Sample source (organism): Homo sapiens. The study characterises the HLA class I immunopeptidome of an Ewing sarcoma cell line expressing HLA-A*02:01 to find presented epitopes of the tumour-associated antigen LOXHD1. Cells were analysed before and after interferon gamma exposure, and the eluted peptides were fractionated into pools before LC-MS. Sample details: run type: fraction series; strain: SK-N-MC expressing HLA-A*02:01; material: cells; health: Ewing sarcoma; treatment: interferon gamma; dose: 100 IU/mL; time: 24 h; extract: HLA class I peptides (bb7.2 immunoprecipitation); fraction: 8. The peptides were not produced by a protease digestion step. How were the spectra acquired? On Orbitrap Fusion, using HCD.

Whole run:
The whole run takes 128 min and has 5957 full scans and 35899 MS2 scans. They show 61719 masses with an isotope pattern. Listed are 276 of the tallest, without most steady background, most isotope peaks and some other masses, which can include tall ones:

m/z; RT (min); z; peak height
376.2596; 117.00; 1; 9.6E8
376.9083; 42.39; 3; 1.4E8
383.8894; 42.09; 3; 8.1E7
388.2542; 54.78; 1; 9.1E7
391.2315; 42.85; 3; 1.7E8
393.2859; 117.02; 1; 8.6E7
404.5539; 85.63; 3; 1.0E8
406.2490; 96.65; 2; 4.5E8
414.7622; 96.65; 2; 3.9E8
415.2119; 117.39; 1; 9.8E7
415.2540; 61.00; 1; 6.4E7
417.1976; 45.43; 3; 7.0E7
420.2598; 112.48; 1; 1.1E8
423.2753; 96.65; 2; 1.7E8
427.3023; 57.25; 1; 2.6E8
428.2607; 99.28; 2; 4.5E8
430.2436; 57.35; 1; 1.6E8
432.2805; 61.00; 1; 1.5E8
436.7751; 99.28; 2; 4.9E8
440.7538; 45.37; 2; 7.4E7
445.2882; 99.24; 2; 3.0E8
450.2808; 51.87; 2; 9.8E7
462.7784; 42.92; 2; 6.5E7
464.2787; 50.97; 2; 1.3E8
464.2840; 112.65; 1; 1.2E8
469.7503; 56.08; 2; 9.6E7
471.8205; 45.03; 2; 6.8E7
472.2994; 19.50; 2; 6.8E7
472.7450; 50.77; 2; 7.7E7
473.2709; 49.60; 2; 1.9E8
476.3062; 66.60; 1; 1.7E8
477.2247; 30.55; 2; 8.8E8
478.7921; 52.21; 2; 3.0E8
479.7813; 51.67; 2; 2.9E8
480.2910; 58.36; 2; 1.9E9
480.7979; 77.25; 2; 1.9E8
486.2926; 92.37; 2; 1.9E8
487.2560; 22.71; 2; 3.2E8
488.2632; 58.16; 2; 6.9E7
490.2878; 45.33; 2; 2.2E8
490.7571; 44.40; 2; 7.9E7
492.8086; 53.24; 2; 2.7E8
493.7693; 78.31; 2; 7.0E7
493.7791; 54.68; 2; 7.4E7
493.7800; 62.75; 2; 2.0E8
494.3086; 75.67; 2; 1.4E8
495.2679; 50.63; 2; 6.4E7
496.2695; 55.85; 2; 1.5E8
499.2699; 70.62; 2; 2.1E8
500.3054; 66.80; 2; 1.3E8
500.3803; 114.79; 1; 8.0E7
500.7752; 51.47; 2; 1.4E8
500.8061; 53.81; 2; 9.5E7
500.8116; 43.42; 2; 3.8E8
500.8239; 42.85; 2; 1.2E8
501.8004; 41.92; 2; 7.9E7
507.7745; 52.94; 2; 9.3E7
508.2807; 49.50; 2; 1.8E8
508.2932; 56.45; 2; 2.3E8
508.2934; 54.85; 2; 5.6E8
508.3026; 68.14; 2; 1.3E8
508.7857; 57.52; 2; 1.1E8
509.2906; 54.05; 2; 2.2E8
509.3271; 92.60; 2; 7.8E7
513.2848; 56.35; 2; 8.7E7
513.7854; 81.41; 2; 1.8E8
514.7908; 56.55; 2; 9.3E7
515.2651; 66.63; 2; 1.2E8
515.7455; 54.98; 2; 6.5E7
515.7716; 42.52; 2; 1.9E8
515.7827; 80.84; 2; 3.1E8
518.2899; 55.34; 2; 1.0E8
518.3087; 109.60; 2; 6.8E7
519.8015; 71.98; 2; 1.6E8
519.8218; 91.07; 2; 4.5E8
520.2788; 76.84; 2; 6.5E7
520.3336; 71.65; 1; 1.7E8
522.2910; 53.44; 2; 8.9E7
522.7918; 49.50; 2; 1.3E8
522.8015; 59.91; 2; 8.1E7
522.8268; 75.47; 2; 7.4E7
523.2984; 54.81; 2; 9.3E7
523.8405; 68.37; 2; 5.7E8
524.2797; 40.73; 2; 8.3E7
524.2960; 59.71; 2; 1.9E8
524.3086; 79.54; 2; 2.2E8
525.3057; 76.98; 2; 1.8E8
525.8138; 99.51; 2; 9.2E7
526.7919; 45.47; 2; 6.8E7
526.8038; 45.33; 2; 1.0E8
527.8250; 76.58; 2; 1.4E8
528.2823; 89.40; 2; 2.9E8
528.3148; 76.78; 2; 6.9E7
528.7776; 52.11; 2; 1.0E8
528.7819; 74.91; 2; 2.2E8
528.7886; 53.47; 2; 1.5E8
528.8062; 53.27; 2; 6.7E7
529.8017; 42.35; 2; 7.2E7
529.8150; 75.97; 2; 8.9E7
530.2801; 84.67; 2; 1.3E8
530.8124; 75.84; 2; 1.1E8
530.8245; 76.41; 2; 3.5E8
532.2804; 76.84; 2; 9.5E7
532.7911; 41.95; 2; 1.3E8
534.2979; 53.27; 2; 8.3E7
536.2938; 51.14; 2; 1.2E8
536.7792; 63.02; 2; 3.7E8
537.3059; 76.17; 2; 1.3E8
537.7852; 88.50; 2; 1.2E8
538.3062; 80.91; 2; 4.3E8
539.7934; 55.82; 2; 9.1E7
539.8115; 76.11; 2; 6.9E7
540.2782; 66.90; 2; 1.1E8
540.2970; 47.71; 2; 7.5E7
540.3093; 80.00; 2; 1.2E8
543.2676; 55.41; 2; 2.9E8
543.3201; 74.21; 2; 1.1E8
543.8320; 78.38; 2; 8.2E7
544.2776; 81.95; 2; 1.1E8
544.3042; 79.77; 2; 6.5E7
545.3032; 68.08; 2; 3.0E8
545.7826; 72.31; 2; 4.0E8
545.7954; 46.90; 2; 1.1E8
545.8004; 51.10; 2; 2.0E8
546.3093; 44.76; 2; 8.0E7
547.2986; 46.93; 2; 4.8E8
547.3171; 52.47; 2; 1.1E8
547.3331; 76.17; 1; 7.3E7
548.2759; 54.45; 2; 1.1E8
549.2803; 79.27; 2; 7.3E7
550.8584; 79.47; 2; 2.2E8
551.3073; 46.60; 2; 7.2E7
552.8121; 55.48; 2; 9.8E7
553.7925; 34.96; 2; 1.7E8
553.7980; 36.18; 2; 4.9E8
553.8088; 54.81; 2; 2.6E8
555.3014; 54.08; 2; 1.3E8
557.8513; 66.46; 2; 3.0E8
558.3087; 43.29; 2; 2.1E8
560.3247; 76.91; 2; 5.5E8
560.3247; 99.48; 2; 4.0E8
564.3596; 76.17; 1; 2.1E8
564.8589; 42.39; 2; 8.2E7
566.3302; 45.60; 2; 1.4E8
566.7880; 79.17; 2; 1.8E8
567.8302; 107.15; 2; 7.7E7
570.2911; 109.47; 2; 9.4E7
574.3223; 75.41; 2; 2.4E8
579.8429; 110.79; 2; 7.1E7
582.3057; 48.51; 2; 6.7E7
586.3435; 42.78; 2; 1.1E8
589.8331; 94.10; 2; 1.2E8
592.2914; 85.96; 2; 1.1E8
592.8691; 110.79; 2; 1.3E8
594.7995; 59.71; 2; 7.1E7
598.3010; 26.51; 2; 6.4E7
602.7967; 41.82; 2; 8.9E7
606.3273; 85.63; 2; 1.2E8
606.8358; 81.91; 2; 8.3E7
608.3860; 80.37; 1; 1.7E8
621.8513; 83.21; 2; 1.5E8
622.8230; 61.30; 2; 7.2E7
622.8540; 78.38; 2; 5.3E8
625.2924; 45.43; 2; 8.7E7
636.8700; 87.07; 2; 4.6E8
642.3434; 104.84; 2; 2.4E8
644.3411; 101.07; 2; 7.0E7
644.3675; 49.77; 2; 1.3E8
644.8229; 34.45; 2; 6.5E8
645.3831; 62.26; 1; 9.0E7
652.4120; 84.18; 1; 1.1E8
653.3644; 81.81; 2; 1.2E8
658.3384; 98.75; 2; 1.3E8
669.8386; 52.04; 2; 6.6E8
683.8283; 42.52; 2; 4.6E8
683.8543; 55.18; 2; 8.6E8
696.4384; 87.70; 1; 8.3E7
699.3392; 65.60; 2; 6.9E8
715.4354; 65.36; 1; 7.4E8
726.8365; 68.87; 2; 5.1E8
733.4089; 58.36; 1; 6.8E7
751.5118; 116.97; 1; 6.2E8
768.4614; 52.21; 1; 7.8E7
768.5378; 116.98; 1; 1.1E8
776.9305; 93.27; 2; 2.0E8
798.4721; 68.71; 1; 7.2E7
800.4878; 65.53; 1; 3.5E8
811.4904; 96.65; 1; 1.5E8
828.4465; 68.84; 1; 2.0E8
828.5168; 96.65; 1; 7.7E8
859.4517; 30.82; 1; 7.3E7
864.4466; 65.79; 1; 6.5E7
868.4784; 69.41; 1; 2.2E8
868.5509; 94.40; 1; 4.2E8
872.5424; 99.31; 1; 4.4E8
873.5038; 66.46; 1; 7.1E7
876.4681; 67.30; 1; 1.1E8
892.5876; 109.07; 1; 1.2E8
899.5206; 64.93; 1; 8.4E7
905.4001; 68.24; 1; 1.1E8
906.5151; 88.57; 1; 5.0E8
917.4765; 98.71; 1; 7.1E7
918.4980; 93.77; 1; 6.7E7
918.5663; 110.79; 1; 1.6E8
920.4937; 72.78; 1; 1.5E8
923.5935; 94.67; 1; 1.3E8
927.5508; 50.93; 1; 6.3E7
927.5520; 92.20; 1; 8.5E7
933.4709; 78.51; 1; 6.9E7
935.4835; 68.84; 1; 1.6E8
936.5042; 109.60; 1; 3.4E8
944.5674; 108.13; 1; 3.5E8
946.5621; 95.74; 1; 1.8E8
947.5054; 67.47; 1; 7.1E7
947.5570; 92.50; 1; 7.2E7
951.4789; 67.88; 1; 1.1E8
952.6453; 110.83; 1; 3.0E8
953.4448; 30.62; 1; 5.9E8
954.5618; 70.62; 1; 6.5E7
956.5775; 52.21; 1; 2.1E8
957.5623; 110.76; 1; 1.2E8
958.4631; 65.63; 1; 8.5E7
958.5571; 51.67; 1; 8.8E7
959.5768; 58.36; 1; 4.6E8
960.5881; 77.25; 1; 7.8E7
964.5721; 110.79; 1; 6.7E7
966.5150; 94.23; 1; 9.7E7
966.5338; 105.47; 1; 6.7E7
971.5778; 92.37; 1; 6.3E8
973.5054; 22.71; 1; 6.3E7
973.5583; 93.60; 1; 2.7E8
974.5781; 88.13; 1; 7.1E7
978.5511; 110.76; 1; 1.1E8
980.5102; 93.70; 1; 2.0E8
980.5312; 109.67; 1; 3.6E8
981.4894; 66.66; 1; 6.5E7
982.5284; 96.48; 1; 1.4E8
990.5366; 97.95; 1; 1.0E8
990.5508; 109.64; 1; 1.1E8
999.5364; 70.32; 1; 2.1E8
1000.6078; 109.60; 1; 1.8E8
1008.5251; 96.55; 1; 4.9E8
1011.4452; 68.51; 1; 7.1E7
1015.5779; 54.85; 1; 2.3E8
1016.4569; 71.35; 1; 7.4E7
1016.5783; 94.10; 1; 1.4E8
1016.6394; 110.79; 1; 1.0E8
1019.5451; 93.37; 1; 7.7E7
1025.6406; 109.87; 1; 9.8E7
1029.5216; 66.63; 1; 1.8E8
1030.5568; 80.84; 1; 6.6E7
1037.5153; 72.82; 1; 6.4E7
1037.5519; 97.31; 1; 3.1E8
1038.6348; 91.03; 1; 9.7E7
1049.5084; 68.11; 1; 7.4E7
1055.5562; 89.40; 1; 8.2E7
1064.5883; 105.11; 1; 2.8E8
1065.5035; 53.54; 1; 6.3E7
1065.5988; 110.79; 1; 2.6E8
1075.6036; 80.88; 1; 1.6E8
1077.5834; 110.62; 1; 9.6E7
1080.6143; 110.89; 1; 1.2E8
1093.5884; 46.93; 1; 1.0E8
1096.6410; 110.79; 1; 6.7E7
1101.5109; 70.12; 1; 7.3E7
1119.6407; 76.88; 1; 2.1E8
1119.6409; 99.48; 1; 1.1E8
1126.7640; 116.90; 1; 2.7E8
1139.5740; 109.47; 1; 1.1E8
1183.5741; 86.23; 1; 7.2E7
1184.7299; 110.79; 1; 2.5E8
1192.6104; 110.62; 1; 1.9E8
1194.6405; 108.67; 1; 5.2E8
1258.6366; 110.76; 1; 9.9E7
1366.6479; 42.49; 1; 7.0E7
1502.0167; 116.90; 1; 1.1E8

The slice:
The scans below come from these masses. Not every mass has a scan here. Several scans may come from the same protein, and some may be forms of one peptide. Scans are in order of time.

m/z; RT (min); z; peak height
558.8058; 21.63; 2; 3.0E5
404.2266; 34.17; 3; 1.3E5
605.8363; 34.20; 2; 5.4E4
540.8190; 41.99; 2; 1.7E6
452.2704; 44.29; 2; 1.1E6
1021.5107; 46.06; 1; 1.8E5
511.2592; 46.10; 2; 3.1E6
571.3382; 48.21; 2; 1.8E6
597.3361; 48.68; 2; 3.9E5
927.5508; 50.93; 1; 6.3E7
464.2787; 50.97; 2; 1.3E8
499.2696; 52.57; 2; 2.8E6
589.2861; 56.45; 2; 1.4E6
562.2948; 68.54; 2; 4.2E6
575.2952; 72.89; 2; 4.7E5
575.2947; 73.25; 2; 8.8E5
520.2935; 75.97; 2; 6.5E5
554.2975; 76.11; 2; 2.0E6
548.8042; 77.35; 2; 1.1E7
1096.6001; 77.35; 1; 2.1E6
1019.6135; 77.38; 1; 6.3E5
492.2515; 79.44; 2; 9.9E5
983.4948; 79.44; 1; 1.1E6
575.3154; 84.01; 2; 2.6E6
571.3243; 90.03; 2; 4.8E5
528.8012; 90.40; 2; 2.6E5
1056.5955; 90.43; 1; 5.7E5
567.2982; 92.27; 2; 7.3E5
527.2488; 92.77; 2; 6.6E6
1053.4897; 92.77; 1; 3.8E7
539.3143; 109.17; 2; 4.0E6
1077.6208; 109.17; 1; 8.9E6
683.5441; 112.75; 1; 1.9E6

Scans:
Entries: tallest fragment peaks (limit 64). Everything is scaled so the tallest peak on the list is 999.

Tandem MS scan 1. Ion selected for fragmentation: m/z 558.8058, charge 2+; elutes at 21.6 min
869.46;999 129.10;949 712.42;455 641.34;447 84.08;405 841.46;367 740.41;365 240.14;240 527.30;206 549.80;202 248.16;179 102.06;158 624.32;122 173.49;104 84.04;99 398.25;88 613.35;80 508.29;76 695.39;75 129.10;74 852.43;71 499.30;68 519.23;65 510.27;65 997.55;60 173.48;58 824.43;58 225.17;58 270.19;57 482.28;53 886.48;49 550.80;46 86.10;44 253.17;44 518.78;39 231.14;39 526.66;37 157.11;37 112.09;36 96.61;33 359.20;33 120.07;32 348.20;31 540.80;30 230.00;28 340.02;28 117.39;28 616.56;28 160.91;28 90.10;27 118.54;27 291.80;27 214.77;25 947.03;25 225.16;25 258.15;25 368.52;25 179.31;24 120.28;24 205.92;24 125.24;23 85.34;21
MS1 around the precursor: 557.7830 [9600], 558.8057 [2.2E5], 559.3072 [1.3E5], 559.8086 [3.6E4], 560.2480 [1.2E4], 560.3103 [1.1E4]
Proposed sequence: RLQENVEKT
Estimated confidence: high, 99%
Protein: Exocyst complex component 7 (EXOC7, Q9UPT5)
Interpreted peaks: 84.04 [imm(E-H2O)], 84.08 [imm(K-NH3)], 86.10 [imm(L/I)], 102.06 [y1-H2O], 112.09 [imm(R-NH3)], 120.07 [y1], 231.14 [y2-NH3], 240.14 [int(EK-H2O)], 248.16 [y2], 253.17 [b2-NH3], 258.15 [int(EK)], 270.19 [b2], 359.20 [y3-H2O], 398.25 [b3], 499.30 [a4], 510.27 [b4-NH3], 527.30 [b4], 549.80 [precursor-H2O++], 613.35 [a5], 624.32 [b5-NH3], 641.34 [b5], 712.42 [a6], 740.41 [b6], 841.46 [a7], 852.43 [b7-NH3], 869.46 [b7], 997.55 [b8]

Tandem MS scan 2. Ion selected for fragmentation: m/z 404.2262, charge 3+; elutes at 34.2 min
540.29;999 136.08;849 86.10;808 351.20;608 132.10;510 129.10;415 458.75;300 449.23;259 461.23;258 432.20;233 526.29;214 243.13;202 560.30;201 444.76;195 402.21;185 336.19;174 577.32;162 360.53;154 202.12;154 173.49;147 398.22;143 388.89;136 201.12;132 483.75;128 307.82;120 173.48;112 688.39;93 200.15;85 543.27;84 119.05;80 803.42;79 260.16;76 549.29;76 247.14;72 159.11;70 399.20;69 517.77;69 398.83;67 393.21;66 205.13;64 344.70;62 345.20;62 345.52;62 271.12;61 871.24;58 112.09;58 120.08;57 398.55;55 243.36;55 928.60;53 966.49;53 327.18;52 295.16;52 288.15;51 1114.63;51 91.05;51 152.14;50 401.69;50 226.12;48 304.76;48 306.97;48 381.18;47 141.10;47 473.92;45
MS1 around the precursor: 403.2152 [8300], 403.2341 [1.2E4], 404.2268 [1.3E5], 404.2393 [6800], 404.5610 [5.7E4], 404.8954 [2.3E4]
Proposed sequence: RMSGKKDLYL
Estimated confidence: high, 99%
Protein: Serpin H1 (SERPINH1, P50454)
Interpreted peaks: 86.10 [imm(L/I)], 112.09 [imm(R-NH3)], 132.10 [y1], 136.08 [imm(Y)], 260.16 [a2], 271.12 [b2-NH3], 288.15 [b2], 295.16 [y2], 336.19 [b6-NH3++], 344.70 [b6++], 393.21 [b7-H2O++], 398.22 [precursor-H2O+++], 398.55 [precursor-NH3+++], 402.21 [b7++], 432.20 [b4], 458.75 [b8++], 540.29 [b9++], 543.27 [b5-NH3], 560.30 [b5], 688.39 [b6], 803.42 [b7]

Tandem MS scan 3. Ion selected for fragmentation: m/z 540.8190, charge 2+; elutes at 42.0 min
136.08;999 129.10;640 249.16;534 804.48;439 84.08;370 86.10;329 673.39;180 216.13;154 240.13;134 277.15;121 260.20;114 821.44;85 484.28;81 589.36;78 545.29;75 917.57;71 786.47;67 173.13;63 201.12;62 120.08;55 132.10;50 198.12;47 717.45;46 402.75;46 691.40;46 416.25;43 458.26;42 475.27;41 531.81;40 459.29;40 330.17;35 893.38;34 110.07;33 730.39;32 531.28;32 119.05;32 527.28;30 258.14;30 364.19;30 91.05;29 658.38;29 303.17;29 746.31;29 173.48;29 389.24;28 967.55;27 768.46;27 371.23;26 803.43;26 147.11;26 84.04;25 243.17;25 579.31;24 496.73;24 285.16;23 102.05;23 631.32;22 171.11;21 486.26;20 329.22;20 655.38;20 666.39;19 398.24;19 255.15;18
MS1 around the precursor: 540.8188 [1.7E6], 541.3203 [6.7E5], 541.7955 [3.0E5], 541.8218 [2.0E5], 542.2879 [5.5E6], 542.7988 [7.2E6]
Proposed sequence: YLSKSLEKL
Estimated confidence: high, 99%
Protein: Nonsense-mediated mRNA decay factor SMG7 (SMG7, Q92540)
Interpreted peaks: 84.04 [imm(E-H2O)], 84.08 [imm(K-NH3)], 86.10 [imm(L/I)], 102.05 [imm(E)], 132.10 [y1], 136.08 [imm(Y)], 173.13 [int(LS-CO)], 198.12 [int(SK-H2O)], 201.12 [int(LS)], 216.13 [int(SK)], 240.13 [int(EK-H2O)], 243.17 [y2-NH3], 249.16 [a2], 258.14 [int(EK)], 260.20 [y2], 277.15 [b2], 285.16 [int(SKS-H2O)], 303.17 [int(SKS)], 329.22 [int(LSK)], 330.17 [int(SLE)], 364.19 [b3], 371.23 [y3-H2O], 389.24 [y3], 402.75 [y7++], 416.25 [int(LSKS)], 458.26 [int(KSLE)], 459.29 [y8++], 475.27 [b8++], 531.81 [precursor-H2O++], 579.31 [b5], 589.36 [y5], 717.45 [y6], 786.47 [y7-H2O], 803.43 [b7-H2O], 804.48 [y7], 821.44 [b7], 917.57 [y8]

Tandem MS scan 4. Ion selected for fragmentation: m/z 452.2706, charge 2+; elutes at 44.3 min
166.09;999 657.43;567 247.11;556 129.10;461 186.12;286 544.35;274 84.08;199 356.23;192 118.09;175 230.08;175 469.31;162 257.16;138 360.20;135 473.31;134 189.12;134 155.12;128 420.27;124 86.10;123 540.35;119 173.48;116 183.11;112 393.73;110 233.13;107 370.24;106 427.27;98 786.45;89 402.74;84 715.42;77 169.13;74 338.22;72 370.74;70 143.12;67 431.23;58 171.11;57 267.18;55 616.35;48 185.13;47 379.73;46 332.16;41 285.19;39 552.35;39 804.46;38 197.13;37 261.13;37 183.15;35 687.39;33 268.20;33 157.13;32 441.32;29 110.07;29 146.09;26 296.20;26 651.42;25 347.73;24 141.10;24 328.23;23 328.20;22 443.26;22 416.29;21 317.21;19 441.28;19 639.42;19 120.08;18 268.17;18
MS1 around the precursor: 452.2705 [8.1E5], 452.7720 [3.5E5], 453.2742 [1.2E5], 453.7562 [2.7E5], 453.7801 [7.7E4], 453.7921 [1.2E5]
Proposed sequence: VM[+15.9949]IAGKVAV
Estimated confidence: high, 99%
Protein: Adenosylhomocysteinase (AHCY, P23526)
Interpreted peaks: 84.08 [imm(K-NH3)], 86.10 [imm(L/I)], 118.09 [y1], 171.11 [y2-H2O], 183.11 [b2-CH4SO], 189.12 [y2], 247.11 [b2], 257.16 [int(AGK)], 285.19 [int(GKV)], 296.20 [b3-CH4SO], 332.16 [int(M[+15.9949]IA)], 356.23 [int(AGKV)], 360.20 [b3], 370.24 [int(IAGK)], 370.74 [y8-CH4SO++], 393.73 [b8++], 402.74 [y8++], 416.29 [y4], 420.27 [precursor-CH4SO++], 431.23 [b4], 443.26 [precursor-H2O++], 473.31 [y5], 544.35 [y6], 552.35 [b6-CH4SO], 616.35 [b6], 651.42 [b7-CH4SO], 657.43 [y7], 715.42 [b7], 786.45 [b8], 804.46 [y8]

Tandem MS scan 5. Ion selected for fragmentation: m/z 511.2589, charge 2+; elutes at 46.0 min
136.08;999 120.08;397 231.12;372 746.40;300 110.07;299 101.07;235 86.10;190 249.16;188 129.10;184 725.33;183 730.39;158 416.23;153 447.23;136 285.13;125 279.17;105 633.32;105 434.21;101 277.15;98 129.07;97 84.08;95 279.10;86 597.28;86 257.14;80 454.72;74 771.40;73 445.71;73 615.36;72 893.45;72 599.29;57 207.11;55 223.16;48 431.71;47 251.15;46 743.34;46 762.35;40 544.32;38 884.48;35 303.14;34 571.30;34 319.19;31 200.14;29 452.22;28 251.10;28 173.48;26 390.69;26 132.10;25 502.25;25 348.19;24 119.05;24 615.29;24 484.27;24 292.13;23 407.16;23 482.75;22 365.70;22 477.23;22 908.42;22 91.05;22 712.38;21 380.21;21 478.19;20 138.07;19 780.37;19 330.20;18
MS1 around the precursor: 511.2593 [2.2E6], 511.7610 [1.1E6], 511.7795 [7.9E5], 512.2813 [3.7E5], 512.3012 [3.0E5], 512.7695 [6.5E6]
Proposed sequence: GAYDAKHFL
Estimated confidence: high, 99%
Protein: COP9 signalosome complex subunit 3 (COPS3, Q9UNS2)
Interpreted peaks: 84.08 [imm(K-NH3)], 86.10 [imm(L/I)], 101.07 [a2], 110.07 [imm(H)], 120.08 [imm(F)], 129.07 [b2], 132.10 [y1], 136.08 [imm(Y)], 200.14 [int(AK)], 251.10 [int(YD-CO)], 257.14 [int(HF-CO)], 279.10 [int(YD)], 279.17 [y2], 285.13 [int(HF)], 292.13 [b3], 365.70 [y6++], 407.16 [b4], 416.23 [y3], 445.71 [b8++], 447.23 [y7++], 452.22 [int(DAKH)], 478.19 [b5], 482.75 [y8++], 484.27 [int(AKHF)], 502.25 [precursor-H2O++], 544.32 [y4], 615.36 [y5], 712.38 [y6-H2O], 725.33 [b7-H2O], 730.39 [y6], 743.34 [b7], 893.45 [y7]

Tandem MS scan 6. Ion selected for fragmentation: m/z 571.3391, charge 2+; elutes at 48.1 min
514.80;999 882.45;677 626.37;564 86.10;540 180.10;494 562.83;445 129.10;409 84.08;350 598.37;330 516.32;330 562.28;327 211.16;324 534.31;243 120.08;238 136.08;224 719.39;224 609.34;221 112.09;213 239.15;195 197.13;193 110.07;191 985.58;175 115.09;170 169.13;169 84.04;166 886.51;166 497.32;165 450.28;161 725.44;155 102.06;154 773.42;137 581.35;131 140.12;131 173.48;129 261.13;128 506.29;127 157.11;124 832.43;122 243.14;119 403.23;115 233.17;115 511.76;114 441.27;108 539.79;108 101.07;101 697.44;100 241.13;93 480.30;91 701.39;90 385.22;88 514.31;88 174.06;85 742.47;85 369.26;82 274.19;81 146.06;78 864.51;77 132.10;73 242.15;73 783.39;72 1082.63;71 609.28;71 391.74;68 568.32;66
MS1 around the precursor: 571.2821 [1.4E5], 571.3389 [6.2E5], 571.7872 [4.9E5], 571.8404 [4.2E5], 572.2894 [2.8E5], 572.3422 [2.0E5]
Proposed sequence: RVLQEVREL
Estimated confidence: high, 99%
Protein: Pleckstrin homology domain-containing family O member 1 (PLEKHO1, Q53GL0)
Interpreted peaks: 84.04 [imm(E-H2O)], 86.10 [imm(L/I)], 101.07 [imm(Q)], 102.06 [imm(E)], 112.09 [imm(R-NH3)], 132.10 [y1], 239.15 [b2-NH3], 243.14 [y2-H2O], 369.26 [b3], 385.22 [int(EVR)], 441.27 [b7++], 480.30 [b4-NH3], 497.32 [b4], 516.32 [y4], 562.83 [precursor-NH3++], 598.37 [a5], 609.34 [b5-NH3], 626.37 [b5], 697.44 [a6], 725.44 [b6], 773.42 [y6], 864.51 [b7-NH3], 886.51 [y7], 985.58 [y8]
Looks chimeric with: LM[+15.9949]YGQPYRV (2+), giving 261.13 [b2], 274.19 [y2], 534.31 [y4], 609.28 [b5], 719.39 [y6], 882.45 [y7]

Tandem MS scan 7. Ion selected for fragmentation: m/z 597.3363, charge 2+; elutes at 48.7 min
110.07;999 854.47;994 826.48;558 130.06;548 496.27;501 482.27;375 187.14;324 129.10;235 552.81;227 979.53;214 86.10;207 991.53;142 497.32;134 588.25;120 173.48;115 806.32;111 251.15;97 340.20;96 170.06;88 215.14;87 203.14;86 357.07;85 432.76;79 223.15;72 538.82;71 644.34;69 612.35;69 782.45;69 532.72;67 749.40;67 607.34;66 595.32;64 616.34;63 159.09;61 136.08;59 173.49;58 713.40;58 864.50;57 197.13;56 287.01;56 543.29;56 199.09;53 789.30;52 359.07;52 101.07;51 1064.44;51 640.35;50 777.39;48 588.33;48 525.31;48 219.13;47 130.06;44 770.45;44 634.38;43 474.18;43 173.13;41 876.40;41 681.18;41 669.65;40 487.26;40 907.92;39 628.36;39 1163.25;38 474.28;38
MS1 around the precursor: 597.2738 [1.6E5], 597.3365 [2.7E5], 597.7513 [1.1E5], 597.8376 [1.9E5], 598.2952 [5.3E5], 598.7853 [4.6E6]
Proposed sequence: TLDGRTPLHLA
Estimated confidence: high, 99%
Protein: Receptor-interacting serine/threonine-protein kinase 4 (RIPK4, P57078)
Interpreted peaks: 86.10 [imm(L/I)], 110.07 [imm(H)], 187.14 [a2], 197.13 [b2-H2O], 203.14 [y2], 215.14 [b2], 223.15 [int(LH-CO)], 251.15 [int(LH)], 340.20 [y3], 432.76 [y8++], 487.26 [b9-H2O++], 496.27 [b9++], 543.29 [b5], 552.81 [b10++], 588.33 [precursor-H2O++], 616.34 [a6], 644.34 [b6], 826.48 [a8], 854.47 [b8], 864.50 [y8], 979.53 [y9], 991.53 [b9]

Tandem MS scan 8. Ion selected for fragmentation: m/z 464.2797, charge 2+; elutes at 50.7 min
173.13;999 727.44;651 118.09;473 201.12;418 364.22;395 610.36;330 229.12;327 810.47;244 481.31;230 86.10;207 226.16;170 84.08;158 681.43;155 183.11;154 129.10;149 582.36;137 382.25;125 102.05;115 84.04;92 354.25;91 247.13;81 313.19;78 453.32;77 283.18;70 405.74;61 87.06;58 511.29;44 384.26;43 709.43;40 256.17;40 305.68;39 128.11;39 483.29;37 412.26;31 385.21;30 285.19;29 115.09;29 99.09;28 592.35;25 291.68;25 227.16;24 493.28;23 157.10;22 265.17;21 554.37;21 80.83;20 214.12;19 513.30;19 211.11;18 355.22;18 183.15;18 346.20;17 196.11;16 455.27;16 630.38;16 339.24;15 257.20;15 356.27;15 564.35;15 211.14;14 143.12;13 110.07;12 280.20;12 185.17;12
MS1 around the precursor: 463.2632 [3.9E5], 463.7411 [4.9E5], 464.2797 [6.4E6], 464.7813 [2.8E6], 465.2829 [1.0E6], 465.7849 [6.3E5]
Proposed sequence: SLPKGVVEV
Estimated confidence: high, 99%
Protein: Serpin H1 (SERPINH1, P50454)
Interpreted peaks: 84.04 [imm(E-H2O)], 84.08 [imm(K-NH3)], 86.10 [imm(L/I)], 102.05 [imm(E)], 118.09 [y1], 129.10 [int(GV-CO)], 157.10 [int(GV)], 173.13 [a2], 183.11 [b2-H2O], 183.15 [int(LP-CO)], 201.12 [b2], 211.14 [int(LP)], 226.16 [int(PK)], 229.12 [y2-H2O], 247.13 [y2], 256.17 [int(GVV)], 283.18 [int(PKG)], 285.19 [int(KGV)], 291.68 [b6++], 339.24 [int(LPK)], 346.20 [y3], 355.22 [y7-H2O++], 364.22 [y7++], 382.25 [int(PKGV)], 384.26 [int(KGVV)], 385.21 [int(GVVE)], 405.74 [b8++], 455.27 [precursor-H2O++], 481.31 [int(PKGVV)], 483.29 [b5], 554.37 [a6], 564.35 [b6-H2O], 582.36 [b6], 610.36 [int(PKGVVE)], 630.38 [y6], 681.43 [b7], 709.43 [y7-H2O], 727.44 [y7], 810.47 [b8]

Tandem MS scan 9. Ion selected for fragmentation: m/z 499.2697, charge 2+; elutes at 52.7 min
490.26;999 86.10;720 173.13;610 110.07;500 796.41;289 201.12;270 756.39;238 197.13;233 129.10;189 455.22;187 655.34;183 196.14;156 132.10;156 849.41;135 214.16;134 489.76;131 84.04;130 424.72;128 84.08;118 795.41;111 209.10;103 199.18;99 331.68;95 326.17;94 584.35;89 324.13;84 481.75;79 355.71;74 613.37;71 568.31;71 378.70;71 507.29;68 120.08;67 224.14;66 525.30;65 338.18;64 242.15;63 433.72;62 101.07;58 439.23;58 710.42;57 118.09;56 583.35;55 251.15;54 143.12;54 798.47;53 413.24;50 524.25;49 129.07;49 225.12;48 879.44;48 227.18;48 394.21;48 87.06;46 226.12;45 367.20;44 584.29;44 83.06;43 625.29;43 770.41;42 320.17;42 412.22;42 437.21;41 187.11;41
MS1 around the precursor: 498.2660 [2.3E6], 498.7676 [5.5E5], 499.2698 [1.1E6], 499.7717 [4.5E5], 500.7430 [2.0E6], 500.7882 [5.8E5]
Proposed sequence: QLTSIHADL
Estimated confidence: high, 99%
Protein: COP9 signalosome complex subunit 3 (COPS3, Q9UNS2)
Interpreted peaks: 84.04 [imm(Q-NH3)], 86.10 [imm(L/I)], 101.07 [a1], 110.07 [imm(H)], 132.10 [y1], 173.13 [int(SI-CO)], 201.12 [int(SI)], 209.10 [int(HA)], 214.16 [a2], 224.14 [b2-H2O], 225.12 [b2-NH3], 242.15 [b2], 251.15 [int(IH)], 320.17 [int(SIH-H2O)], 324.13 [int(HAD)], 326.17 [b3-NH3], 331.68 [b6-H2O++], 338.18 [int(SIH)], 367.20 [b7-H2O++], 378.70 [y7++], 412.22 [b4-H2O], 424.72 [b8-H2O++], 433.72 [b8++], 437.21 [y4-H2O], 439.23 [int(TSIH)], 455.22 [y4], 490.26 [precursor-H2O++], 525.30 [b5-H2O], 568.31 [y5], 655.34 [y6], 756.39 [y7], 849.41 [b8-NH3]

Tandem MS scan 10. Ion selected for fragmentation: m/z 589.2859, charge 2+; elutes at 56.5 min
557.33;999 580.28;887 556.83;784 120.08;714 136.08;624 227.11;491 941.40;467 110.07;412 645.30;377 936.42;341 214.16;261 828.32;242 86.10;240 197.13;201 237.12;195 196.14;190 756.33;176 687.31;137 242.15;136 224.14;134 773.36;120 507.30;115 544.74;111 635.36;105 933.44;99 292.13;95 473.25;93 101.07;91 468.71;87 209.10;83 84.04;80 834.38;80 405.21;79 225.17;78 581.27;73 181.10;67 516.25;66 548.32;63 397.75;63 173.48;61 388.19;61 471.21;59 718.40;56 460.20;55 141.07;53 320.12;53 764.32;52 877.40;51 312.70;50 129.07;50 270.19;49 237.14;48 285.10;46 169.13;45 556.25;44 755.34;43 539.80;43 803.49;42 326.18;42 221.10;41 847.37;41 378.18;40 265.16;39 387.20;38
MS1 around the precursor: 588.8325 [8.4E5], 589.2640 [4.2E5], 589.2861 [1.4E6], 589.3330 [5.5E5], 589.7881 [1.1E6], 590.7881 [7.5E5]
Proposed sequence: QLYQGDFVHA
Estimated confidence: high, 99%
Protein: Lysine-specific demethylase 2B (KDM2B, Q8NHM5)
Interpreted peaks: 84.04 [imm(Q-NH3)], 86.10 [imm(L/I)], 101.07 [a1], 110.07 [imm(H)], 120.08 [imm(F)], 136.08 [imm(Y)], 209.10 [y2-H2O], 214.16 [a2], 224.14 [b2-H2O], 227.11 [y2], 237.14 [int(VH)], 242.15 [b2], 292.13 [int(YQ)], 320.12 [int(GDF)], 326.18 [y3], 378.18 [y7-H2O++], 387.20 [b3-H2O], 388.19 [b3-NH3], 405.21 [b3], 460.20 [y8-NH3++], 468.71 [y8++], 473.25 [y4], 516.25 [b4-NH3], 580.28 [precursor-H2O++], 645.30 [y6], 687.31 [b6-H2O], 755.34 [y7-H2O], 756.33 [y7-NH3], 773.36 [y7], 834.38 [b7-H2O], 933.44 [b8-H2O], 936.42 [y8]

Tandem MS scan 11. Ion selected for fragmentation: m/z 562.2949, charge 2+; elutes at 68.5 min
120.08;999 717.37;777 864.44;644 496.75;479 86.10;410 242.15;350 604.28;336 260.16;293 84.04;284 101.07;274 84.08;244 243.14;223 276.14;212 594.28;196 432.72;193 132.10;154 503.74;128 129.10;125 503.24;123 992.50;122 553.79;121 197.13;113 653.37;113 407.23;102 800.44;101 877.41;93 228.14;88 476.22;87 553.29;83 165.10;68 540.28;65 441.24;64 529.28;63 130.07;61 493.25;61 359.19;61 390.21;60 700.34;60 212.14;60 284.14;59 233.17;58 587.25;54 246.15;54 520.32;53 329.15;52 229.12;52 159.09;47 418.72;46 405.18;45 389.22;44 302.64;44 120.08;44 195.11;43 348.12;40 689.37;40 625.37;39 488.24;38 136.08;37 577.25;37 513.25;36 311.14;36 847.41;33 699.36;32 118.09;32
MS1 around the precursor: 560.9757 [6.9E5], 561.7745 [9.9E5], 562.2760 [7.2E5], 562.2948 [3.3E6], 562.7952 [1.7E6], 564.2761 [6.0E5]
Proposed sequence: KM[+15.9949]EAQLFQL
Estimated confidence: high, 99%
Protein: GRIP and coiled-coil domain-containing protein 2 (GCC2, Q8IWJ2)
Interpreted peaks: 84.04 [imm(E-H2O)], 84.08 [imm(K-NH3)], 86.10 [imm(L/I)], 101.07 [imm(Q)], 120.08 [imm(F)], 132.10 [y1], 212.14 [b2-CH4SO], 242.15 [y2-H2O], 243.14 [y2-NH3], 260.16 [y2], 276.14 [b2], 302.64 [b5++], 311.14 [int(EAQ-H2O)], 329.15 [int(EAQ)], 348.12 [int(M[+15.9949]EA)], 359.19 [b6++], 389.22 [y3-H2O], 390.21 [y3-NH3], 405.18 [b3], 407.23 [y3], 432.72 [b7++], 476.22 [b4], 488.24 [b8-NH3++], 496.75 [b8++], 520.32 [y4], 540.28 [b5-CH4SO], 553.29 [precursor-H2O++], 553.79 [precursor-NH3++], 587.25 [b5-NH3], 604.28 [b5], 653.37 [b6-CH4SO], 689.37 [a6], 699.36 [b6-H2O], 700.34 [b6-NH3], 717.37 [b6], 800.44 [b7-CH4SO], 847.41 [b7-NH3], 864.44 [b7], 992.50 [b8]

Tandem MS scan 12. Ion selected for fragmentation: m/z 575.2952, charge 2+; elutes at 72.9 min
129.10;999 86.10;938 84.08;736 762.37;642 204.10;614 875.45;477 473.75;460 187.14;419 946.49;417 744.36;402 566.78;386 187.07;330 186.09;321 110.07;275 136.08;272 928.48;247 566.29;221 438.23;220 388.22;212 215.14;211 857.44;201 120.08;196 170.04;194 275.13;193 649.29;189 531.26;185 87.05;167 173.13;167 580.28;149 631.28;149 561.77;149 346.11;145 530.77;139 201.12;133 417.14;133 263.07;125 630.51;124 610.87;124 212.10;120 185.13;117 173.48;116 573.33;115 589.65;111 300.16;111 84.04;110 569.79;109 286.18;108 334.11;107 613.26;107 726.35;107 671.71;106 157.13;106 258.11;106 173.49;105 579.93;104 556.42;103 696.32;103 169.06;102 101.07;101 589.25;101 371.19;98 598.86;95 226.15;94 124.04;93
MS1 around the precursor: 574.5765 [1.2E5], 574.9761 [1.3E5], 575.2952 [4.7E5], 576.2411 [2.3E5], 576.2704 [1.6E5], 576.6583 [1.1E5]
Proposed sequence: TLAM[+15.9949]DTILANA
Estimated confidence: high, 99%
Protein: Glucosamine-6-phosphate deaminase 1 (GNPDA1, P46926) (or a close relative)
Interpreted peaks: 86.10 [imm(L/I)], 87.05 [imm(N)], 157.13 [int(LA-CO)], 185.13 [int(LA)], 186.09 [y2-H2O], 187.07 [y2-NH3], 187.14 [a2], 204.10 [y2], 215.14 [b2], 258.11 [y3-NH3], 263.07 [int(M[+15.9949]D)], 275.13 [y3], 286.18 [b3], 334.11 [int(AM[+15.9949]D)], 371.19 [y4-NH3], 388.22 [y4], 566.29 [precursor-H2O++], 566.78 [precursor-NH3++], 631.28 [b6-H2O], 649.29 [b6], 744.36 [b7-H2O], 762.37 [b7], 857.44 [b8-H2O], 875.45 [b8], 928.48 [b9-H2O], 946.49 [b9]

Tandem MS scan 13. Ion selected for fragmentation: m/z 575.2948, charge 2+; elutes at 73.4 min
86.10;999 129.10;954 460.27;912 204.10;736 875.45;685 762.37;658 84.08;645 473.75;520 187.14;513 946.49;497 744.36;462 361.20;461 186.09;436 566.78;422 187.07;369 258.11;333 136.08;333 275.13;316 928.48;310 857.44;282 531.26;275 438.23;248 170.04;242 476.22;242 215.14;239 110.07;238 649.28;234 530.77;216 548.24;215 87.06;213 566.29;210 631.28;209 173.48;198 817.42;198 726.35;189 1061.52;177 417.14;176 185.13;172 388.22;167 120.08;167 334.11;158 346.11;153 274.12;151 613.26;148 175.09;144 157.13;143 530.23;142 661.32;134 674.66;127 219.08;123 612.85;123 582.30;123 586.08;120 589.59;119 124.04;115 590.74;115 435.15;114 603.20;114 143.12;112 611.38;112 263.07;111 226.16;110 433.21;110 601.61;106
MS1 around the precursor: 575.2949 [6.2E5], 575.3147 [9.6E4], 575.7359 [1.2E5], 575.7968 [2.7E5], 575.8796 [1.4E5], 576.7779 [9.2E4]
The same precursor as scan 12 and at about the same time. Recurring here: that scan's b2, b6, b7, b8, b9, y2, y3 and y4.
Proposed sequence: TLAM[+15.9949]DTILANA
Estimated confidence: high, 99%
Protein: Glucosamine-6-phosphate deaminase 1 (GNPDA1, P46926) (or a close relative)
Interpreted peaks: 86.10 [imm(L/I)], 87.06 [imm(N)], 157.13 [int(LA-CO)], 185.13 [int(LA)], 186.09 [y2-H2O], 187.07 [y2-NH3], 187.14 [a2], 204.10 [y2], 215.14 [b2], 219.08 [int(AM[+15.9949])], 258.11 [y3-NH3], 263.07 [int(M[+15.9949]D)], 275.13 [y3], 334.11 [int(AM[+15.9949]D)], 388.22 [y4], 433.21 [b4], 435.15 [int(AM[+15.9949]DT)], 530.23 [b5-H2O], 548.24 [b5], 566.29 [precursor-H2O++], 566.78 [precursor-NH3++], 631.28 [b6-H2O], 649.28 [b6], 744.36 [b7-H2O], 762.37 [b7], 857.44 [b8-H2O], 875.45 [b8], 928.48 [b9-H2O], 946.49 [b9]

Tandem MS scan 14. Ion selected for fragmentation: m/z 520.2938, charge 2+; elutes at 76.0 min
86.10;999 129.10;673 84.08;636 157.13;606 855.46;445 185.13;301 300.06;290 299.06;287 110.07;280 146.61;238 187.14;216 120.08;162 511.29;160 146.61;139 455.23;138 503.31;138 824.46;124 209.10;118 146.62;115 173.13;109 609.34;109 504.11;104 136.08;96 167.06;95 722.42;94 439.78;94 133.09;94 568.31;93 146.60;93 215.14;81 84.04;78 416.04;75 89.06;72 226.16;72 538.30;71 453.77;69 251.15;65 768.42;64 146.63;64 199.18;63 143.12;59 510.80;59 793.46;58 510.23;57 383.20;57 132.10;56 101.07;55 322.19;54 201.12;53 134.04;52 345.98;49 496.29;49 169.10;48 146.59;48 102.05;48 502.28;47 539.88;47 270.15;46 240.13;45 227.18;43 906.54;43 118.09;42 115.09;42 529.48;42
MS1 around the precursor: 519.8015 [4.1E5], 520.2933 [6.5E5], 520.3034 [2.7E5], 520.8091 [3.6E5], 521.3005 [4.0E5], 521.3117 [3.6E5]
Proposed sequence: ALSSLIHALD
Estimated confidence: high, 99%
Protein: X-ray repair cross-complementing protein 5 (XRCC5, P13010)
Interpreted peaks: 86.10 [imm(L/I)], 110.07 [imm(H)], 134.04 [y1], 157.13 [a2], 185.13 [b2], 322.19 [int(IHA)], 453.77 [b9++], 455.23 [y4], 511.29 [precursor-H2O++], 568.31 [y5], 722.42 [b7], 768.42 [y7], 793.46 [b8], 855.46 [y8], 906.54 [b9]

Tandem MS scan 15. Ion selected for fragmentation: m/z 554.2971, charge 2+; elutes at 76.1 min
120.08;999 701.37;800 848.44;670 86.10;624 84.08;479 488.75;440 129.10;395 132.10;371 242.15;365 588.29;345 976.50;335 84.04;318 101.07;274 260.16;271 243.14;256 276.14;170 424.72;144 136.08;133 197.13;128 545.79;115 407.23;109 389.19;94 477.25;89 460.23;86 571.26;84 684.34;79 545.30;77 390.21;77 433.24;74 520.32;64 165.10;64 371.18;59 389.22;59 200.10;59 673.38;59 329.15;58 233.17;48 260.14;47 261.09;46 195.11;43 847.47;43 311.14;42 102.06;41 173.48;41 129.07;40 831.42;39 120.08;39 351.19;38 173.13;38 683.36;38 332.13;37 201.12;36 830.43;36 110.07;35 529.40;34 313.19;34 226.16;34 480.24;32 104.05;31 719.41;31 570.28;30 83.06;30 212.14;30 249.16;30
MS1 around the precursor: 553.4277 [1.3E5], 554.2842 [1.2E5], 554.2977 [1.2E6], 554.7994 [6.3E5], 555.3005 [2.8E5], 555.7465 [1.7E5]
Against scan 11, this peptide measures about 16.00 Da lighter. Shared peaks include that scan's y1, y2, y3 and y4. Moved by the same mass: scan 11's b2 to 260.14, b3 to 389.19, b4 to 460.23, b5 to 588.29, b6 to 701.37.
Proposed sequence: KMEAQLFQL
Estimated confidence: high, 99%
Protein: GRIP and coiled-coil domain-containing protein 2 (GCC2, Q8IWJ2)
Interpreted peaks: 84.04 [imm(E-H2O)], 84.08 [imm(K-NH3)], 86.10 [imm(L/I)], 101.07 [imm(Q)], 102.06 [imm(E)], 104.05 [imm(M)], 120.08 [imm(F)], 132.10 [y1], 200.10 [int(AQ)], 242.15 [y2-H2O], 243.14 [y2-NH3], 260.14 [b2], 260.16 [y2], 261.09 [int(ME)], 276.14 [int(FQ)], 311.14 [int(EAQ-H2O)], 313.19 [int(AQL)], 329.15 [int(EAQ)], 332.13 [int(MEA)], 351.19 [b6++], 371.18 [b3-H2O], 389.19 [b3], 389.22 [y3-H2O], 390.21 [y3-NH3], 407.23 [y3], 424.72 [b7++], 460.23 [b4], 480.24 [b8-NH3++], 488.75 [b8++], 520.32 [y4], 545.30 [precursor-H2O++], 545.79 [precursor-NH3++], 570.28 [b5-H2O], 571.26 [b5-NH3], 588.29 [b5], 673.38 [a6], 683.36 [b6-H2O], 684.34 [b6-NH3], 701.37 [b6], 719.41 [y6], 830.43 [b7-H2O], 831.42 [b7-NH3], 848.44 [b7], 976.50 [b8]

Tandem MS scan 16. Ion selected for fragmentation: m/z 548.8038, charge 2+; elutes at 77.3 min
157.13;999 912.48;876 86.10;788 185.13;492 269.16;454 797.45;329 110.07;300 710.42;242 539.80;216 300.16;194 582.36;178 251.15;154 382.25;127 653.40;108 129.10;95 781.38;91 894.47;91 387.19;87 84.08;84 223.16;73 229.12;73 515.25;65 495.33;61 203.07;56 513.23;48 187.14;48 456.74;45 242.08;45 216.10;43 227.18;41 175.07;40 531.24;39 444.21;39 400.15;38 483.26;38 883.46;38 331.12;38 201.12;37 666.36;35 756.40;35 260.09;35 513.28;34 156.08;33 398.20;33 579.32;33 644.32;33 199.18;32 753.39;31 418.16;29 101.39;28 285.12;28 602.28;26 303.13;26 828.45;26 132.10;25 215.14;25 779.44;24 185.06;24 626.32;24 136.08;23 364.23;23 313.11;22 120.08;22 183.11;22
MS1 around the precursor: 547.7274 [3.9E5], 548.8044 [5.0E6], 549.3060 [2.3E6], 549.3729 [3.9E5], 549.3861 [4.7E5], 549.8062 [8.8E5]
Proposed sequence: ALDSGASLLHL
Estimated confidence: high, 99%
Protein: Receptor-interacting serine/threonine-protein kinase 4 (RIPK4, P57078)
Interpreted peaks: 86.10 [imm(L/I)], 110.07 [imm(H)], 132.10 [y1], 157.13 [a2], 175.07 [int(DS-CO)], 183.11 [int(SL-H2O)], 185.06 [int(DS-H2O)], 185.13 [b2], 199.18 [int(LL-CO)], 201.12 [int(SL)], 203.07 [int(DS)], 216.10 [int(SGA)], 227.18 [int(LL)], 229.12 [int(LD)], 242.08 [int(DSG-H2O)], 251.15 [y2-H2O], 260.09 [int(DSG)], 269.16 [y2], 300.16 [b3], 303.13 [int(SGAS)], 331.12 [int(DSGA)], 364.23 [y3-H2O], 382.25 [y3], 387.19 [b4], 444.21 [b5], 456.74 [y9++], 483.26 [b10++], 495.33 [y4], 513.28 [y10++], 515.25 [b6], 539.80 [precursor-H2O++], 582.36 [y5], 602.28 [b7], 653.40 [y6], 710.42 [y7], 779.44 [y8-H2O], 797.45 [y8], 828.45 [b9], 894.47 [y9-H2O], 912.48 [y9]

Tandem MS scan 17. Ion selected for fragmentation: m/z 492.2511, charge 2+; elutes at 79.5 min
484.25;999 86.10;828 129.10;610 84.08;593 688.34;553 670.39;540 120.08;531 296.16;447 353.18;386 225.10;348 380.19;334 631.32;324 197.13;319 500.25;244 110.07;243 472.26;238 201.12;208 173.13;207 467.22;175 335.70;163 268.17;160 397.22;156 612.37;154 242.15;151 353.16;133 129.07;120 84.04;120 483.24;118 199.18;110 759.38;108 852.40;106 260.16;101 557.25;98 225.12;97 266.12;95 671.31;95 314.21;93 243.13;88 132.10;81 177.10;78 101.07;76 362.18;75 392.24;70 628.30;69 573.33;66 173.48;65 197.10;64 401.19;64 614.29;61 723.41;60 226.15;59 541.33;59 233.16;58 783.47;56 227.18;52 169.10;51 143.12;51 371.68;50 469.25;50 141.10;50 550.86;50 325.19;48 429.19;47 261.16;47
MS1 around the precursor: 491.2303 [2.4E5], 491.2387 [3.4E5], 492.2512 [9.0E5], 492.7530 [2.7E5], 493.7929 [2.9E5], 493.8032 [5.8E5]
Proposed sequence: [-17.0265]-QLAGFSHQI
Estimated confidence: high, 99%
Protein: Kinetochore-associated protein 1 (KNTC1, P50748)
Interpreted peaks: 84.04 [a1], 86.10 [imm(L/I)], 101.07 [imm(Q)], 110.07 [imm(H)], 120.08 [imm(F)], 129.07 [int(AG)], 132.10 [y1], 197.10 [int(SH-CO)], 197.13 [a2], 225.10 [int(SH)], 225.12 [b2], 242.15 [y2-H2O], 243.13 [y2-NH3], 260.16 [y2], 266.12 [int(HQ)], 268.17 [a3], 296.16 [b3], 325.19 [a4], 353.16 [int(SHQ)], 353.18 [b4], 371.68 [y7-NH3++], 380.19 [y7++], 397.22 [y3], 429.19 [int(GFSH)], 467.22 [y4-NH3], 472.26 [a5], 483.24 [precursor-H2O++], 484.25 [y4], 500.25 [b5], 614.29 [y5-NH3], 631.32 [y5], 671.31 [y6-NH3], 688.34 [y6], 759.38 [y7], 852.40 [b8]

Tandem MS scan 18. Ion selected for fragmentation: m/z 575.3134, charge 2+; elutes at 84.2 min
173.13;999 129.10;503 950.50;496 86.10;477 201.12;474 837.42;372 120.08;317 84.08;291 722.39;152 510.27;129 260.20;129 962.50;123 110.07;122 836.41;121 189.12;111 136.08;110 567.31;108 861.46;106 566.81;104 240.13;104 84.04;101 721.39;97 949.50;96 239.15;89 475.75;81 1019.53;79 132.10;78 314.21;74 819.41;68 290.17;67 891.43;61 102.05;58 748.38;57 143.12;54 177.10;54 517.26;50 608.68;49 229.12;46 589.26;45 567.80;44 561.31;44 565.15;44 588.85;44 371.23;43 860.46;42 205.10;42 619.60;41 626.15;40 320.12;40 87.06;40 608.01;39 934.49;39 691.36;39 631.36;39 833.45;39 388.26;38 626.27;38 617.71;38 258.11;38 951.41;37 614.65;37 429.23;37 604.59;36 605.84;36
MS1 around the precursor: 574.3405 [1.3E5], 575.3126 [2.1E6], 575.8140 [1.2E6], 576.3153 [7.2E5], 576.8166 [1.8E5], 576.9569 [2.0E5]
Proposed sequence: SLLDGFEQKL
Estimated confidence: high, 99%
Protein: EMILIN-3 (EMILIN3, Q9NT22)
Interpreted peaks: 84.04 [imm(E-H2O)], 84.08 [imm(K-NH3)], 86.10 [imm(L/I)], 102.05 [imm(E)], 120.08 [imm(F)], 132.10 [y1], 173.13 [a2], 201.12 [b2], 260.20 [y2], 314.21 [b3], 320.12 [int(DGF)], 371.23 [y3-NH3], 388.26 [y3], 429.23 [b4], 721.39 [y6], 836.41 [y7], 949.50 [y8]

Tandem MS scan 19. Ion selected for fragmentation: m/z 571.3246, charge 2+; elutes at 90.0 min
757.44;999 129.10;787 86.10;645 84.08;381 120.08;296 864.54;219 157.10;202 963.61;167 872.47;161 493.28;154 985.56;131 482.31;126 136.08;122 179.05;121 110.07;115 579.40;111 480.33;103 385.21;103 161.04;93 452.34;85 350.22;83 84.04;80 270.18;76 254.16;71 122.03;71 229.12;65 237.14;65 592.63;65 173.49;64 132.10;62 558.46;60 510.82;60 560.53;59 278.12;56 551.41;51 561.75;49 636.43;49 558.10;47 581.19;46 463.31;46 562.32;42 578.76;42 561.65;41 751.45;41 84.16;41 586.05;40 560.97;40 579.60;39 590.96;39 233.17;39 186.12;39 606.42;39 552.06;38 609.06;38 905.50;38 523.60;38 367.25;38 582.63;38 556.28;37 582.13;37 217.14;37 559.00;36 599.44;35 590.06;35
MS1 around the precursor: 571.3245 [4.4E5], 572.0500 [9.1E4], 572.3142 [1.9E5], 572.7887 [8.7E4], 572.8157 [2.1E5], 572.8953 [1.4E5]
Proposed sequence: GVLDPRLLVGC
Estimated confidence: fairly high, 95%
Protein: UbiA prenyltransferase domain-containing protein 1 (UBIAD1, Q9Y5Z9)
Interpreted peaks: 86.10 [imm(L/I)], 122.03 [y1], 129.10 [a2], 157.10 [b2], 161.04 [y2-H2O], 179.05 [y2], 229.12 [int(LD)], 254.16 [int(PR)], 270.18 [b3], 278.12 [y3], 367.25 [int(PRL)], 385.21 [b4], 480.33 [int(PRLL)], 482.31 [b9++], 493.28 [y9++], 510.82 [b10++], 562.32 [precursor-H2O++], 579.40 [int(PRLLV)], 636.43 [int(PRLLVG)], 751.45 [b7], 757.44 [y7], 864.54 [b8], 872.47 [y8], 963.61 [b9], 985.56 [y9]

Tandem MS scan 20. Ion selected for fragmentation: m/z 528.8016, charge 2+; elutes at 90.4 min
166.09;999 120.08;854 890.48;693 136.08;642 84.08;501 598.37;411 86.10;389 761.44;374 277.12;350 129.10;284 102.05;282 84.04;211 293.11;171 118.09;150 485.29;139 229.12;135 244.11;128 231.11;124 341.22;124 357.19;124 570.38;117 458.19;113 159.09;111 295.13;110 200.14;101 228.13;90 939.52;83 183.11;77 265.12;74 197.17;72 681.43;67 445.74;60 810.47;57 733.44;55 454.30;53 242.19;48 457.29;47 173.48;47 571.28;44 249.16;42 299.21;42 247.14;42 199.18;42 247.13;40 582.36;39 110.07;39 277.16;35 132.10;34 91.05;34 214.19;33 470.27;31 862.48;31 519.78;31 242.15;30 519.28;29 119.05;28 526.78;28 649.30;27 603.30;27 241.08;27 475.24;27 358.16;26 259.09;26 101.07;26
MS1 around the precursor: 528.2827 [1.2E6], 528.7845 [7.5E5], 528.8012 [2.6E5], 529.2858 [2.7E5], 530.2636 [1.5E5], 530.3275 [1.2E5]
Proposed sequence: NLLIQVEEV
Estimated confidence: high, 99%
Protein: GRIP and coiled-coil domain-containing protein 2 (GCC2, Q8IWJ2)
Interpreted peaks: 84.04 [imm(E-H2O)], 86.10 [imm(L/I)], 101.07 [imm(Q)], 102.05 [imm(E)], 118.09 [y1], 200.14 [a2], 228.13 [b2], 229.12 [y2-H2O], 247.13 [y2], 341.22 [b3], 358.16 [y3-H2O], 454.30 [b4], 475.24 [y4], 582.36 [b5], 603.30 [y5], 681.43 [b6], 810.47 [b7], 939.52 [b8]
Looks chimeric with: KLGWIYEF (2+), giving 166.09 [y1], 242.19 [b2], 295.13 [y2], 299.21 [b3], 458.19 [y3], 485.29 [b4], 571.28 [y4], 598.37 [b5], 761.44 [b6], 890.48 [b7]

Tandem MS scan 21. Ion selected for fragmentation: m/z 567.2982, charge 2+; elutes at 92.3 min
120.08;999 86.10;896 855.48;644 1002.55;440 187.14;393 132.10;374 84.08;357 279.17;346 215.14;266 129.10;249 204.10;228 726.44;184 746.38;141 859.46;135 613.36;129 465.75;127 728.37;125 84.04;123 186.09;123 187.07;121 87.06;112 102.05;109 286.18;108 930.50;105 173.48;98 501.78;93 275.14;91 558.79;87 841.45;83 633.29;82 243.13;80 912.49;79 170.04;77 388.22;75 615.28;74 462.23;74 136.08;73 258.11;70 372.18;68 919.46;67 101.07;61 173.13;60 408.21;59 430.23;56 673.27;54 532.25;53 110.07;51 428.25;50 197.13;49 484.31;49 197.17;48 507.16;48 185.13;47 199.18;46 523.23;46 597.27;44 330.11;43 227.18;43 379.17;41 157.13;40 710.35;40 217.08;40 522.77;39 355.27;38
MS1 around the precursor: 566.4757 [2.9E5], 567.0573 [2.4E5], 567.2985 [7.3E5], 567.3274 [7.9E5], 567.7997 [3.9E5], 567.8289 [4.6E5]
Against scan 13, the neutral mass is about 15.99 Da lighter. The peaks in common include scan 13's b2, y2, y3 and y4. Moved by the same mass: that scan's b5 to 532.25, b6 to 633.29, b7 to 746.38, b8 to 859.46, b9 to 930.50.
Proposed sequence: TLAMDTILANA
Estimated confidence: high, 99%
Protein: Glucosamine-6-phosphate deaminase 1 (GNPDA1, P46926) (or a close relative)
Interpreted peaks: 86.10 [imm(L/I)], 87.06 [imm(N)], 186.09 [y2-H2O], 187.07 [y2-NH3], 187.14 [a2], 197.13 [b2-H2O], 204.10 [y2], 215.14 [b2], 258.11 [y3-NH3], 275.14 [y3], 286.18 [b3], 388.22 [y4], 532.25 [b5], 558.79 [precursor-NH3++], 615.28 [b6-H2O], 633.29 [b6], 728.37 [b7-H2O], 746.38 [b7], 841.45 [b8-H2O], 859.46 [b8], 912.49 [b9-H2O], 919.46 [y9], 930.50 [b9]
Looks chimeric with: KLLEEIEFL (2+), giving 132.10 [y1], 279.17 [y2], 355.27 [b3], 408.21 [y3], 484.31 [b4], 613.36 [b5], 726.44 [b6], 855.48 [b7], 1002.55 [b8]

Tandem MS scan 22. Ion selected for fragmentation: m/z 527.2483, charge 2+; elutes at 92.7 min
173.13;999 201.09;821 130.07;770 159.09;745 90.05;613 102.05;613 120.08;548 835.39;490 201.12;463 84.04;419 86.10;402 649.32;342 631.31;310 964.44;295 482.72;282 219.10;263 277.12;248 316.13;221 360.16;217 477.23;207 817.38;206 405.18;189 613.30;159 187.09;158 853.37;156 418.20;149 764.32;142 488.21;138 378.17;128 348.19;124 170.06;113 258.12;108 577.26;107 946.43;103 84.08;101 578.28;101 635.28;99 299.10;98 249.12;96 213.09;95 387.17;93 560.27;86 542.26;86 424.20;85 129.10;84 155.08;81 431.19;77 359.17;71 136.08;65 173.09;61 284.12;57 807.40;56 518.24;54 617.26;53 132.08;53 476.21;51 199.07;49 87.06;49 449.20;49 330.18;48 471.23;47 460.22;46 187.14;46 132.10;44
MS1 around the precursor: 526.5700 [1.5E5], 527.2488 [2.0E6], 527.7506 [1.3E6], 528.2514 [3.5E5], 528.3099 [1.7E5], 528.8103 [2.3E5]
Proposed sequence: SLFETAWEA
Estimated confidence: high, 99%
Protein: Kinetochore-associated protein 1 (KNTC1, P50748)
Interpreted peaks: 84.04 [imm(E-H2O)], 86.10 [imm(L/I)], 90.05 [y1], 102.05 [imm(E)], 120.08 [imm(F)], 155.08 [int(TA-H2O)], 159.09 [imm(W)], 173.09 [int(TA)], 173.13 [a2], 201.09 [y2-H2O], 201.12 [b2], 219.10 [y2], 249.12 [int(FE-CO)], 258.12 [int(AW)], 277.12 [int(FE)], 316.13 [int(WE)], 330.18 [b3-H2O], 348.19 [b3], 359.17 [int(TAW)], 360.16 [int(FET-H2O)], 378.17 [int(FET)], 387.17 [y3-H2O], 405.18 [y3], 449.20 [int(FETA)], 476.21 [y4], 477.23 [b4], 488.21 [int(ETAW)], 518.24 [precursor-H2O++], 560.27 [b5-H2O], 577.26 [y5], 578.28 [b5], 631.31 [b6-H2O], 649.32 [b6], 807.40 [a7], 817.38 [b7-H2O], 835.39 [b7], 853.37 [y7], 946.43 [b8-H2O], 964.44 [b8]

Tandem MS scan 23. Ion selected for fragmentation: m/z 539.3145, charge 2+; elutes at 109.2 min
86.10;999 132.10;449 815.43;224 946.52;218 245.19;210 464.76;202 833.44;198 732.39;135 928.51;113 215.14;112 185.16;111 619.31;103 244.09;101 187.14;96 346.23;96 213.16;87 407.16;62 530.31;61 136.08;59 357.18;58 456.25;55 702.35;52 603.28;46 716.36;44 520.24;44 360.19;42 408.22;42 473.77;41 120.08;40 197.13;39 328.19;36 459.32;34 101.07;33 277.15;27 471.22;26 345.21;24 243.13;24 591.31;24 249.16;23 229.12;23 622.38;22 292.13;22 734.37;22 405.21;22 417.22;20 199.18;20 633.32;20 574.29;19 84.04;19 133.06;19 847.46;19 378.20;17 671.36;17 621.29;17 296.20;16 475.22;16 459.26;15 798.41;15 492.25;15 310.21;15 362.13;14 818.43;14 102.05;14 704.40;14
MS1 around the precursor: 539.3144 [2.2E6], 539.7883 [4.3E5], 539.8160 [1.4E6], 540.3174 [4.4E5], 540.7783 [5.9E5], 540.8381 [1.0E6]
Proposed sequence: VLDQYLTLL
Estimated confidence: high, 98%
Protein: DNA-directed RNA polymerase III subunit RPC3 (POLR3C, Q9BUI4)
Interpreted peaks: 84.04 [imm(Q-NH3)], 86.10 [imm(L/I)], 101.07 [imm(Q)], 132.10 [y1], 136.08 [imm(Y)], 185.16 [a2], 187.14 [int(LT-CO)], 197.13 [int(LT-H2O)], 213.16 [b2], 215.14 [int(LT)], 229.12 [int(LD)], 244.09 [int(DQ)], 245.19 [y2], 249.16 [int(YL-CO)], 277.15 [int(YL)], 292.13 [int(QY)], 328.19 [b3], 346.23 [y3], 357.18 [int(LDQ)], 360.19 [int(YLT-H2O)], 378.20 [int(YLT)], 405.21 [int(QYL)], 407.16 [int(DQY)], 456.25 [b4], 459.32 [y4], 520.24 [int(LDQY)], 530.31 [precursor-H2O++], 591.31 [a5], 619.31 [b5], 622.38 [y5], 704.40 [a6], 732.39 [b6], 815.43 [b7-H2O], 833.44 [b7], 847.46 [y7-H2O], 928.51 [b8-H2O], 946.52 [b8]

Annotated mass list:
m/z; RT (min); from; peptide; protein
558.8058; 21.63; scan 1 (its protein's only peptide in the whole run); RLQENVEKT; EXOC7 (rests on one peptide)
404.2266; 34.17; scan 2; RMSGKKDLYL; SERPINH1
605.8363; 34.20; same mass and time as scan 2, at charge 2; RMSGKKDLYL; SERPINH1
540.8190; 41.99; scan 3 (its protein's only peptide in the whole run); YLSKSLEKL; SMG7 (rests on one peptide)
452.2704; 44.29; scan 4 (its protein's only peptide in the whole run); VM[+15.9949]IAGKVAV; AHCY (rests on one peptide)
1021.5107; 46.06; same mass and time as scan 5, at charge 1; GAYDAKHFL; COPS3
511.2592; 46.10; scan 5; GAYDAKHFL; COPS3
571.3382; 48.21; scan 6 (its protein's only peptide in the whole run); RVLQEVREL; PLEKHO1 (rests on one peptide)
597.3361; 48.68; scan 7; TLDGRTPLHLA; RIPK4
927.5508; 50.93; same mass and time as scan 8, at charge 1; SLPKGVVEV; SERPINH1
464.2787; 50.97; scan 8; SLPKGVVEV; SERPINH1
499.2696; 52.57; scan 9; QLTSIHADL; COPS3
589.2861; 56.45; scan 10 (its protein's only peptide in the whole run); QLYQGDFVHA; KDM2B (rests on one peptide)
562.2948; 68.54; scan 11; KM[+15.9949]EAQLFQL; GCC2
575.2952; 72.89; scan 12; TLAM[+15.9949]DTILANA; GNPDA1 (or a close relative)
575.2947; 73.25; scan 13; TLAM[+15.9949]DTILANA; GNPDA1 (or a close relative)
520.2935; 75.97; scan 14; ALSSLIHALD; XRCC5
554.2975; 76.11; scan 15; KMEAQLFQL; GCC2
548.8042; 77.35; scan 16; ALDSGASLLHL; RIPK4
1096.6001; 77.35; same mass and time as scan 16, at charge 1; ALDSGASLLHL; RIPK4
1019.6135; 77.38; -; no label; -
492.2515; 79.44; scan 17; [-17.0265]-QLAGFSHQI; KNTC1
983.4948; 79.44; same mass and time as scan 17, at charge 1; [-17.0265]-QLAGFSHQI; KNTC1
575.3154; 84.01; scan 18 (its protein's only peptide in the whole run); SLLDGFEQKL; EMILIN3 (rests on one peptide)
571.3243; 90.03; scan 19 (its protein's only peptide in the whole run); GVLDPRLLVGC; UBIAD1 (rests on one peptide)
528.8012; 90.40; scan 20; NLLIQVEEV; GCC2
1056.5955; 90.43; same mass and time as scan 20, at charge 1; NLLIQVEEV; GCC2
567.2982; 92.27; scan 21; TLAMDTILANA; GNPDA1 (or a close relative)
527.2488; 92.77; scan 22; SLFETAWEA; KNTC1
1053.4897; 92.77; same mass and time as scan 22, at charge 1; SLFETAWEA; KNTC1
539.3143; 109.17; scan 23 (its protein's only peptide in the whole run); VLDQYLTLL; POLR3C (rests on one peptide)
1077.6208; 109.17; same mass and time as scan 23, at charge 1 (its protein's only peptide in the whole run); VLDQYLTLL; POLR3C (rests on one peptide)
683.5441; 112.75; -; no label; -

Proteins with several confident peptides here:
- Scans 2 and 8: 2 peptides of Serpin H1 (SERPINH1, P50454). These scans cover residues 305-313 and 339-348 of its 418 residues.
- Scans 5 and 9: 2 peptides of COP9 signalosome complex subunit 3 (COPS3, Q9UNS2). These scans cover residues 137-145 and 174-182 of its 423 residues.
- Scans 7 and 16: 2 peptides of Receptor-interacting serine/threonine-protein kinase 4 (RIPK4, P57078). These scans cover residues 482-492 and 649-659 of its 832 residues.
- Scans 11, 15 and 20: 2 peptides of GRIP and coiled-coil domain-containing protein 2 (GCC2, Q8IWJ2). These scans cover residues 877-885 and 1467-1475 of its 1684 residues.
- Scans 17 and 22: 2 peptides of Kinetochore-associated protein 1 (KNTC1, P50748). These scans cover residues 773-781 and 2116-2124 of its 2209 residues.